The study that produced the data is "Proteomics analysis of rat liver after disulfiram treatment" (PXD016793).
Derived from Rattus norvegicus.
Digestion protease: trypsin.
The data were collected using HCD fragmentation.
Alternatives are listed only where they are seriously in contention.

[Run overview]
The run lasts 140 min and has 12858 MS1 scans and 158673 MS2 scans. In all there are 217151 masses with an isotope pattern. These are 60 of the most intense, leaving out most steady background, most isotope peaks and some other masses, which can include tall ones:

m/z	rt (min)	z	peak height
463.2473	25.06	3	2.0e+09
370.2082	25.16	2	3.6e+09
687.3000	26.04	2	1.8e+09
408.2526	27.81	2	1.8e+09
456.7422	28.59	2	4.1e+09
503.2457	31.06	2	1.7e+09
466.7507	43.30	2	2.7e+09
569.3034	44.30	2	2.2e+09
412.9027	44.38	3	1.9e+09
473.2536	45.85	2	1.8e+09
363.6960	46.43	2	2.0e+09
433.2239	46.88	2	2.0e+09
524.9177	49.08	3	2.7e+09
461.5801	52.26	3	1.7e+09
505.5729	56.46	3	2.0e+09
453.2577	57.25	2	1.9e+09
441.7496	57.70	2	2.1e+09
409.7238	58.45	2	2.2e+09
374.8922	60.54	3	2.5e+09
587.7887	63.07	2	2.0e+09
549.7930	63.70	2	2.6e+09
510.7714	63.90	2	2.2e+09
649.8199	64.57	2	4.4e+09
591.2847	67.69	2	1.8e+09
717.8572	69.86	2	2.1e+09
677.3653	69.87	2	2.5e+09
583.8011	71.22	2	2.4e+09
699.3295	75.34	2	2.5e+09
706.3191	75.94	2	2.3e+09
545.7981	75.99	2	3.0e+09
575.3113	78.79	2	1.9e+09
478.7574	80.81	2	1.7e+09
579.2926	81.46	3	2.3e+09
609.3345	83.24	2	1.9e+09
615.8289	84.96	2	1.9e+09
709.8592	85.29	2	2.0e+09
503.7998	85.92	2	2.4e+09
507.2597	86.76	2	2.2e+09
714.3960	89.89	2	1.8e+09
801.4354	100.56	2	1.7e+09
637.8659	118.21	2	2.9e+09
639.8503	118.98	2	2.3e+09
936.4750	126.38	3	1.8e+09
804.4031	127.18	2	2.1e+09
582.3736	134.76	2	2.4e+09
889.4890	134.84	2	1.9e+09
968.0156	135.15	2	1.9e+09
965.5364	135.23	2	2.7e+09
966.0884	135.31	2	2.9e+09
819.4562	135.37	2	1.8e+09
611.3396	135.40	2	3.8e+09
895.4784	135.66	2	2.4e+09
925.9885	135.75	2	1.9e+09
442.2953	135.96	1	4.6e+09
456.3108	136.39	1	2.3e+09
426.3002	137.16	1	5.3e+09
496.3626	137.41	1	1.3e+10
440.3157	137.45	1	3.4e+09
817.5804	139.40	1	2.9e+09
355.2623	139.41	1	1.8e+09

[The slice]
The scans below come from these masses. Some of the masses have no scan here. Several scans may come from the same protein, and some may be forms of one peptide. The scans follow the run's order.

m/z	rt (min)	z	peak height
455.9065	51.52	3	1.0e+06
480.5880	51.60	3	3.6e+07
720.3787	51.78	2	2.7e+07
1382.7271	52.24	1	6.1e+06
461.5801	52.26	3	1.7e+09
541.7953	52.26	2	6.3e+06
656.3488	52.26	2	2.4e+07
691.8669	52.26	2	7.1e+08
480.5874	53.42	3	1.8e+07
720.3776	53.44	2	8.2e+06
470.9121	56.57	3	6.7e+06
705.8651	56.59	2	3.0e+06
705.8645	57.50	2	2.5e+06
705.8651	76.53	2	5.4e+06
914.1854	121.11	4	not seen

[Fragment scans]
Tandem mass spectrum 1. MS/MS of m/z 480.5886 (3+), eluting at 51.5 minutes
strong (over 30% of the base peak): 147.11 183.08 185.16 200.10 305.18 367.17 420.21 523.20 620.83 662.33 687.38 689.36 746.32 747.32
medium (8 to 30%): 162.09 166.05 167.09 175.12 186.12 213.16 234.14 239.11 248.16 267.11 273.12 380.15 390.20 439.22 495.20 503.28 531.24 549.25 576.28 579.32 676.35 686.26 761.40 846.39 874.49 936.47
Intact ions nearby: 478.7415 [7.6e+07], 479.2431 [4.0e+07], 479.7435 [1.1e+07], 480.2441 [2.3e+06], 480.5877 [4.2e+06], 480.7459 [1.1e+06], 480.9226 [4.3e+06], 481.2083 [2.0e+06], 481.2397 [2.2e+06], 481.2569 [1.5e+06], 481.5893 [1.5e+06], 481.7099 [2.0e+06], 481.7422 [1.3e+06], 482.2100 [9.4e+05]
Match: AQTAH(cam)IVLEDGTK
Estimated probability: 70%
Source protein: Carbamoyl-phosphate synthase [ammonia], mitochondrial (Cps1, P07756), if the peptide is right
Peak labels: 147.11 y1+; 305.18 y3+; 367.17 internal-TAH(cam); 620.83 y11++; 183.08 b2-NH3+; 200.10 b2+; 420.21 y4+; 662.33 y6+; 676.35 y12-NH3++; 549.25 y5+; 761.40 y7+; 531.24 y5-H2O+; 248.16 y2+; 874.49 y8+

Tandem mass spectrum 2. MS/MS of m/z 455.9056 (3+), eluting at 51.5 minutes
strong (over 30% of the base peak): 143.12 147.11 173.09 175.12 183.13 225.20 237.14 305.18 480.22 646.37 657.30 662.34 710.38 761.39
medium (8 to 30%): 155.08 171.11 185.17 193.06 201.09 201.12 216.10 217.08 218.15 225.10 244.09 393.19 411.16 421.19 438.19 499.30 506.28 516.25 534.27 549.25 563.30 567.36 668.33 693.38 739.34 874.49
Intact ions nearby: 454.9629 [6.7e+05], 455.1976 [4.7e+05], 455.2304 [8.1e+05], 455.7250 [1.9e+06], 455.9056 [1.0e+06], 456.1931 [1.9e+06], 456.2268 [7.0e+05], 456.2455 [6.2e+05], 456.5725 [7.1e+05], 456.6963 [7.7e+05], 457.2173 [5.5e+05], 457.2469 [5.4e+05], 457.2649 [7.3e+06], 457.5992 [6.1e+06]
Match: AQ(-nh3)TAHIVLEDGTK
Estimated probability: 70%
Source protein: Carbamoyl-phosphate synthase [ammonia], mitochondrial (Cps1, P07756), if the peptide is right
Peak labels: 147.11 y1+; 662.34 y6+; 305.18 y3+; 761.39 y7+; 155.08 a2+; 421.19 internal-Q(-nh3)TAH; 549.25 y5+; 506.28 y9++; 874.49 y8+

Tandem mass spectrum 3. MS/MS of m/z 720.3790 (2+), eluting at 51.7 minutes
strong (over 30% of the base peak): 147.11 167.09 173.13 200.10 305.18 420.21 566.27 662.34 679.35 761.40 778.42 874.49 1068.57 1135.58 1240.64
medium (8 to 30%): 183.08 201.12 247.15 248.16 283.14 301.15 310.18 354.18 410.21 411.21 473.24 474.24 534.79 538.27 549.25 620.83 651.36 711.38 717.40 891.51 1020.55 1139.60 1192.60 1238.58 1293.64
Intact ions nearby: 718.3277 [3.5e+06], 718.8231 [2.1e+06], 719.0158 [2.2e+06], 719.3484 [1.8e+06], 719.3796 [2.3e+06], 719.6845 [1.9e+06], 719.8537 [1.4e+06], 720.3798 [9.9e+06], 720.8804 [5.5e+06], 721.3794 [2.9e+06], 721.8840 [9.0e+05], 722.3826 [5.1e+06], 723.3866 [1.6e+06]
Match: AQTAH(cam)IVLEDGTK
Estimated probability: 90%
Source protein: Carbamoyl-phosphate synthase [ammonia], mitochondrial (Cps1, P07756)
Peak labels: 305.18 y3+; 147.11 y1+; 200.10 b2+; 566.27 b5+; 874.49 y8+; 761.40 y7+; 1068.57 y9+; 679.35 b6+; 778.42 b7+; 420.21 y4+; 1135.58 b10+; 1240.64 y11+; 662.34 y6+; 301.15 b3+; 538.27 a5+; 183.08 b2-NH3+; 534.79 y9++; 549.25 y5+; 620.83 y11++; 891.51 b8+; 283.14 b3-H2O+; 1139.60 y10+; 1020.55 b9+; 248.16 y2+; 711.38 prec-H2O++; 651.36 a6+; 1192.60 b11+; 354.18 b4-H2O+; 1293.64 b12+

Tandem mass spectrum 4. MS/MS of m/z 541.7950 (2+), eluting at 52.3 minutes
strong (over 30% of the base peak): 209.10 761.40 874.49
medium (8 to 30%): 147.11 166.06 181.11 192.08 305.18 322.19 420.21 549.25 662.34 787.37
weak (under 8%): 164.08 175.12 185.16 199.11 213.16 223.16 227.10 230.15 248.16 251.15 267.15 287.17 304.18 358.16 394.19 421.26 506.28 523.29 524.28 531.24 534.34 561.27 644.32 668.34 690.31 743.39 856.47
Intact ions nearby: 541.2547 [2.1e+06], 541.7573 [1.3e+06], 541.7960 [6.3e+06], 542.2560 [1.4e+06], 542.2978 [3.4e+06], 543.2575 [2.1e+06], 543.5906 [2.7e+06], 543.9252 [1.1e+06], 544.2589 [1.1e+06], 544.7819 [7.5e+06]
Compared with scan 3, this peptide measures about 357.17 Da lighter. The peaks in common include scan 3's y1+, y2+, y3+, y4+, y5+, y6+, y7+ and y8+. Shifted by that mass: scan 3's b5+ to 209.10 (b2+ here), b6+ to 322.19 (b3+ here), b7+ to 421.26 (b4+ here), b8+ to 534.34 (b5+ here).
Match: AHIVLEDGTK
Estimated probability: 99%
Source protein: Carbamoyl-phosphate synthase [ammonia], mitochondrial (Cps1, P07756)
Peak labels: 209.10 b2+; 874.49 y8+; 761.40 y7+; 322.19 b3+; 181.11 a2+; 305.18 y3+; 662.34 y6+; 420.21 y4+; 549.25 y5+; 147.11 y1+; 223.16 internal-HI-CO; 506.28 y9++; 251.15 internal-HI; 421.26 b4+; 213.16 internal-IV; 248.16 y2+; 856.47 y8-H2O+; 743.39 y7-H2O+; 304.18 b3-H2O+; 534.34 b5+; 185.16 internal-IV-CO; 358.16 internal-LED; 287.17 y3-H2O+; 531.24 y5-H2O+; 644.32 y6-H2O+; 230.15 y2-H2O+

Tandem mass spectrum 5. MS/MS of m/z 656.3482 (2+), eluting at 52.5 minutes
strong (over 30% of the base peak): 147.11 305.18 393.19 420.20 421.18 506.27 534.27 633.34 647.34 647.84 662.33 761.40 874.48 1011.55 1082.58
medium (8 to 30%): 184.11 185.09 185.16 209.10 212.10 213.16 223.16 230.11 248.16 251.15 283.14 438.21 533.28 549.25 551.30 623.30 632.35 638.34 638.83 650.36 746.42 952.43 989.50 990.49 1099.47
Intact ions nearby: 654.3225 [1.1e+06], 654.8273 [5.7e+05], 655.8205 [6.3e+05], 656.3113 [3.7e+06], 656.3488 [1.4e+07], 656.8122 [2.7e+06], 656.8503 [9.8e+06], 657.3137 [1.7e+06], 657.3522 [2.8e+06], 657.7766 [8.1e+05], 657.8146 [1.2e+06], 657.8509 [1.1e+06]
Against scan 3, the neutral mass is about 128.06 Da lighter. The peaks in common include scan 3's y1+, y2+, y3+, y4+, y5+, y6+, y7+ and y8+. Moved by the same mass: scan 3's b5+ to 438.21 (b4+ here), b6+ to 551.30 (b5+ here), b7+ to 650.36 (b6+ here), y10+ to 1011.55 (y9+ here).
Match: QTAHIVLEDGTK
Estimated probability: 99%
Source protein: Carbamoyl-phosphate synthase [ammonia], mitochondrial (Cps1, P07756)
Peak labels: 647.84 prec-NH3++; 761.40 y7+; 305.18 y3+; 874.48 y8+; 647.34 prec-H2O++; 420.20 y4+; 421.18 b4-NH3+; 662.33 y6+; 147.11 y1+; 1011.55 y9+; 506.27 y9++; 534.27 b5-NH3+; 633.34 b6-NH3+; 1082.58 y10+; 212.10 b2-H2O+; 549.25 y5+; 185.16 internal-IV-CO; 990.49 b9-NH3+; 230.11 b2+; 248.16 y2+; 283.14 b3-H2O+; 209.10 internal-AH; 438.21 b4+; 533.28 b5-H2O+; 746.42 b7-NH3+; 989.50 b9-H2O+; 632.35 b6-H2O+; 551.30 b5+; 251.15 internal-HI; 213.16 internal-IV; 650.36 b6+; 223.16 internal-HI-CO

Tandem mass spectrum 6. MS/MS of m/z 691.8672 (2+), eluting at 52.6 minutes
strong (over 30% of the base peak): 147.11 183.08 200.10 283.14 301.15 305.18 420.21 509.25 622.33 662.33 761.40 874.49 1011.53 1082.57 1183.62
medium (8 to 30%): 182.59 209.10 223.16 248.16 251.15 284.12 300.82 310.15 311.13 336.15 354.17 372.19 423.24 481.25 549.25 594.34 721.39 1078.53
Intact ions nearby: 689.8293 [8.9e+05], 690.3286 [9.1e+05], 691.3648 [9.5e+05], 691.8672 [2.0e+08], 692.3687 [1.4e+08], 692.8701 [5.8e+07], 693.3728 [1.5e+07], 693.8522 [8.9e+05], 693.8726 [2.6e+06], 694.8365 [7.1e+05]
Against scan 3, the neutral mass is about 57.02 Da lighter. The peaks in common include that scan's y1+, y2+, y3+, y4+, y5+, y6+, y7+ and y8+. Moved by the same mass: that scan's b5+ to 509.25, b6+ to 622.33, b7+ to 721.39, b10+ to 1078.53, y9+ to 1011.53.
Match: AQTAHIVLEDGTK
Estimated probability: 99%
Source protein: Carbamoyl-phosphate synthase [ammonia], mitochondrial (Cps1, P07756)
Peak labels: 305.18 y3+; 761.40 y7+; 200.10 b2+; 874.49 y8+; 147.11 y1+; 420.21 y4+; 662.33 y6+; 183.08 b2-NH3+; 1183.62 y11+; 1011.53 y9+; 509.25 b5+; 622.33 b6+; 1082.57 y10+; 283.14 b3-H2O+; 301.15 b3+; 549.25 y5+; 721.39 b7+; 310.15 internal-TAH; 354.17 b4-H2O+; 248.16 y2+; 594.34 a6+; 223.16 internal-HI-CO; 481.25 a5+; 251.15 internal-HI; 423.24 internal-TAHI; 284.12 b3-NH3+; 372.19 b4+; 209.10 internal-AH; 1078.53 b10+

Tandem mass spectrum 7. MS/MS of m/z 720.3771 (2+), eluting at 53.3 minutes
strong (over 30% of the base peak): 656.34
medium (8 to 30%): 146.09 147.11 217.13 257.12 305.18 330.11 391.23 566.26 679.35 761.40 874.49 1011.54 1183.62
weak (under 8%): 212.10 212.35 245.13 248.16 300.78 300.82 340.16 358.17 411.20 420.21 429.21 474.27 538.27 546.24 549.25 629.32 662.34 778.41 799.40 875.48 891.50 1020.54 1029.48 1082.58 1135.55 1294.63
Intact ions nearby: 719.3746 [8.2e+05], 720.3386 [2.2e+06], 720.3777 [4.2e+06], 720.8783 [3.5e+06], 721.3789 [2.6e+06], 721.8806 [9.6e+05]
Same precursor as scan 3, but 2 min later. A modification may sit on another residue here, which would move the fragments between the two sites. Shared peaks include that scan's y1+, y2+, y3+, y4+, y5+, y6+, y7+ and y8+.
Match: (cam)-AQTAHIVLEDGTK
Estimated probability: 85%
Source protein: Carbamoyl-phosphate synthase [ammonia], mitochondrial (Cps1, P07756)
Peak labels: 656.34 y12++; 257.12 b2+; 305.18 y3+; 1183.62 y11+; 1011.54 y9+; 147.11 y1+; 761.40 y7+; 874.49 y8+; 566.26 b5+; 679.35 b6+; 420.21 y4+; 1082.58 y10+; 662.34 y6+; 778.41 b7+; 538.27 a5+; 358.17 b3+; 340.16 b3-H2O+; 549.25 y5+; 411.20 b4-H2O+; 1135.55 b10+; 248.16 y2+; 1020.54 b9+; 429.21 b4+; 891.50 b8+

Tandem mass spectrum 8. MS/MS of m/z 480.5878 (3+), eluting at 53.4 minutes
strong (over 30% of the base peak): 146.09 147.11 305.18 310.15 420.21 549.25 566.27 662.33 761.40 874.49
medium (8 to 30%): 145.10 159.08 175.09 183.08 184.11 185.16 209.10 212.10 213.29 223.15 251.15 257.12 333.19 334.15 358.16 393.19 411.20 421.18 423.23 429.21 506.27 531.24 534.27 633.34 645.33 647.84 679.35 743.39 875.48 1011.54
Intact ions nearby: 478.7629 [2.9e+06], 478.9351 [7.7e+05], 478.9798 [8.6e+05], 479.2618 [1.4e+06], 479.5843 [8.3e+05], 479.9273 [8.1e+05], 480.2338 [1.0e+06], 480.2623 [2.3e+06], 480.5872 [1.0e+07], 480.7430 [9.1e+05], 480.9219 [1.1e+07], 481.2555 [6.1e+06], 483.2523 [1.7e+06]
Same neutral mass as scan 3, at another charge, but 2 min later. A modification may sit on another residue here, which would move the fragments between the two sites. Shared peaks include that scan's b6+, y1+, y3+, y4+, y5+, y6+, y7+ and y8+.
Match: (cam)-AQTAHIVLEDGTK
Estimated probability: 75%
Source protein: Carbamoyl-phosphate synthase [ammonia], mitochondrial (Cps1, P07756), if the peptide is right
Peak labels: 761.40 y7+; 662.33 y6+; 147.11 y1+; 305.18 y3+; 874.49 y8+; 549.25 y5+; 420.21 y4+; 310.15 internal-TAH; 566.27 b5+; 257.12 b2+; 506.27 y9++; 209.10 internal-AH; 223.15 internal-HI-CO; 423.23 internal-TAHI; 647.84 y12-NH3++; 531.24 y5-H2O+; 251.15 internal-HI; 411.20 b4-H2O+; 679.35 b6+; 1011.54 y9+; 429.21 b4+; 743.39 y7-H2O+; 159.08 internal-GT

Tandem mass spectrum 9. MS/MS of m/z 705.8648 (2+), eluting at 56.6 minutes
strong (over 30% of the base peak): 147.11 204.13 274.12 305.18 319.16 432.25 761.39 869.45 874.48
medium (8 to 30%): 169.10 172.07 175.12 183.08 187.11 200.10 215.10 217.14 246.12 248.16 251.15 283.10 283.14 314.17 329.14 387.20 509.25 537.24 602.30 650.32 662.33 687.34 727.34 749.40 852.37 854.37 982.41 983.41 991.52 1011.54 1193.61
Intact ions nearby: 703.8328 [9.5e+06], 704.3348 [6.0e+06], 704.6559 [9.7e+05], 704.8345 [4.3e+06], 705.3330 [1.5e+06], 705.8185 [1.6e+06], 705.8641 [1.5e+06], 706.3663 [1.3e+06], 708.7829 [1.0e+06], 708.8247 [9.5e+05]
Against scan 6, this peptide measures about 28.00 Da heavier. The peaks in common include scan 6's b2+, y1+, y2+, y3+, y6+, y7+, y8+ and y9+. Shifted by that mass: scan 6's b3+ to 329.14, b5+ to 537.24, b6+ to 650.32, b7+ to 749.40.
Match: AQT(fo)AHIVLEDGTK
Estimated probability: 85%
Source protein: Carbamoyl-phosphate synthase [ammonia], mitochondrial (Cps1, P07756)
Peak labels: 874.48 y8+; 147.11 y1+; 305.18 y3+; 761.39 y7+; 537.24 b5+; 662.33 y6+; 650.32 b6+; 509.25 a5+; 200.10 b2+; 1011.54 y9+; 183.08 b2-NH3+; 1193.61 y11-H2O+; 329.14 b3+; 749.40 b7+; 248.16 y2+; 991.52 b9+

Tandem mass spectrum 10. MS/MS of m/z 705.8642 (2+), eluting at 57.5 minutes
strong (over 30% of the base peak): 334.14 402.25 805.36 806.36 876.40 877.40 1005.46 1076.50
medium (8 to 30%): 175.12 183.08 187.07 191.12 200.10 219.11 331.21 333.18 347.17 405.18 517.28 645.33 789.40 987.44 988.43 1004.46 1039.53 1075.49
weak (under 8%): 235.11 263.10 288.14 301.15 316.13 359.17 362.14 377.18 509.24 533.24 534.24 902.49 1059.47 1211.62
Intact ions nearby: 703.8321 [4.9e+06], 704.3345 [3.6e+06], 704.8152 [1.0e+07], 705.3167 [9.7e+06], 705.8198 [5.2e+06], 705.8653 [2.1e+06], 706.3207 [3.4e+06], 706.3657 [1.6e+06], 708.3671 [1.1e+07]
Match: AQTAHIVLEDGT(fo)K
Estimated probability: 30%
Not ruled out: AQTAHIVLEDGTK(fo) (5%)
Source protein: Carbamoyl-phosphate synthase [ammonia], mitochondrial (Cps1, P07756), if the peptide is right
Peak labels (top candidate): 200.10 b2+; 183.08 b2-NH3+; 1039.53 y9+; 789.40 y7+; 333.18 y3+; 1211.62 y11+; 902.49 y8+; 509.24 b5+; 301.15 b3+

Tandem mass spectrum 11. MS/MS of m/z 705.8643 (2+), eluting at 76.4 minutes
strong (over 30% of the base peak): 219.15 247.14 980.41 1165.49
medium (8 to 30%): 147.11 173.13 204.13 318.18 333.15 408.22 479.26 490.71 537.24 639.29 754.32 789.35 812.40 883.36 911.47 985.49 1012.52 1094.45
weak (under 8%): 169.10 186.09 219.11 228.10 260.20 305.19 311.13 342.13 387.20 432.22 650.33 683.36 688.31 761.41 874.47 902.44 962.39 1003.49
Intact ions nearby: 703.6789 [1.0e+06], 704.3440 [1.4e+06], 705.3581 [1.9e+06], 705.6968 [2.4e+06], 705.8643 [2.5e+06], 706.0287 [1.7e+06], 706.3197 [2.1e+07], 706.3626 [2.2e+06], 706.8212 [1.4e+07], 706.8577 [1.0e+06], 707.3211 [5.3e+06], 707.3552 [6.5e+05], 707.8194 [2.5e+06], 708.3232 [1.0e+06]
Match: (fo)-AQTAHIVLEDGTK
Estimated probability: 40%
Source protein: Carbamoyl-phosphate synthase [ammonia], mitochondrial (Cps1, P07756), if the peptide is right
Peak labels: 147.11 y1+; 537.24 b5+; 761.41 y7+; 305.19 y3+; 311.13 b3-H2O+; 228.10 b2+; 650.33 b6+

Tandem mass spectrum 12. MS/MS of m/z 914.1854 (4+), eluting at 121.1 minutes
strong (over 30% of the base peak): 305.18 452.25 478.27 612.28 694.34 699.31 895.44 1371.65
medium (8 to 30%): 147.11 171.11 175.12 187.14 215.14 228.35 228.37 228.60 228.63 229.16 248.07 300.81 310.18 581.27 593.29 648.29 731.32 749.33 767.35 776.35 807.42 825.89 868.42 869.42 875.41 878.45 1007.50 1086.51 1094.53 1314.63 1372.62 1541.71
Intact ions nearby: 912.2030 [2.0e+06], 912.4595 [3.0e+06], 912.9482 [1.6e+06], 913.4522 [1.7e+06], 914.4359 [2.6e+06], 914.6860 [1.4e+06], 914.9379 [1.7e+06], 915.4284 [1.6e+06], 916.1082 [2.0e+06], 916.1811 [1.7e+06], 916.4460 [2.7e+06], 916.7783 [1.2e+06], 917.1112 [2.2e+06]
Match: M(ox)KGYSFGHPSSVAGEVVFNTGLGGYSEALTDPAYK as its M+1 isotope
Estimated probability: 45%
Not ruled out: M(ox)KGYSFGHPSSVAGEVVFN(deam)TGLGGYSEALTDPAYK (40%)
Source protein: Carbamoyl-phosphate synthase [ammonia], mitochondrial (Cps1, P07756)
Peak labels (top candidate): 478.27 y4+; 1371.65 y13+; 694.34 y6+; 1094.53 y10+; 878.45 y8+; 807.42 y7+; 825.89 b16++; 147.11 y1+; 875.41 b17++; 767.35 b15-H2O++; 1314.63 y12+; 1007.50 y9+; 310.18 y2+; 776.35 b15++; 593.29 y5+

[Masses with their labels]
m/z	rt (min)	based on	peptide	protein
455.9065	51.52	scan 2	AQ(-nh3)TAHIVLEDGTK (uncertain)	Cps1, if the peptide is right
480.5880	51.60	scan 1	AQTAH(cam)IVLEDGTK (uncertain)	Cps1, if the peptide is right
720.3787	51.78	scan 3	AQTAH(cam)IVLEDGTK	Cps1
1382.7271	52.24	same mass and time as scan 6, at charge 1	AQTAHIVLEDGTK	Cps1
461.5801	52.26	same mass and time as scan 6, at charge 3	AQTAHIVLEDGTK	Cps1
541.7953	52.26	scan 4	AHIVLEDGTK	Cps1
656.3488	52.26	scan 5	QTAHIVLEDGTK	Cps1
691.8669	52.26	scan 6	AQTAHIVLEDGTK	Cps1
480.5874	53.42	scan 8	(cam)-AQTAHIVLEDGTK (uncertain)	Cps1, if the peptide is right
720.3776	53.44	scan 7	(cam)-AQTAHIVLEDGTK	Cps1
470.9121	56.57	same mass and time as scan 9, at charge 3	AQT(fo)AHIVLEDGTK	Cps1
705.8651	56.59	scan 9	AQT(fo)AHIVLEDGTK	Cps1
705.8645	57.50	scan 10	AQTAHIVLEDGT(fo)K (only a guess)	Cps1, if the peptide is right
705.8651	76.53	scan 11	(fo)-AQTAHIVLEDGTK (only a guess)	Cps1, if the peptide is right
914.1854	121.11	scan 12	M(ox)KGYSFGHPSSVAGEVVFNTGLGGYSEALTDPAYK as its M+1 isotope (uncertain)	Cps1

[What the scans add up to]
- Scans 3, 4, 5, 6, 7, 9 and 12: 4 peptides of Carbamoyl-phosphate synthase [ammonia], mitochondrial (Cps1, P07756). These scans cover residues 43-90 of its 1500 residues. Scans 1, 2, 8, 10 and 11 may belong here too.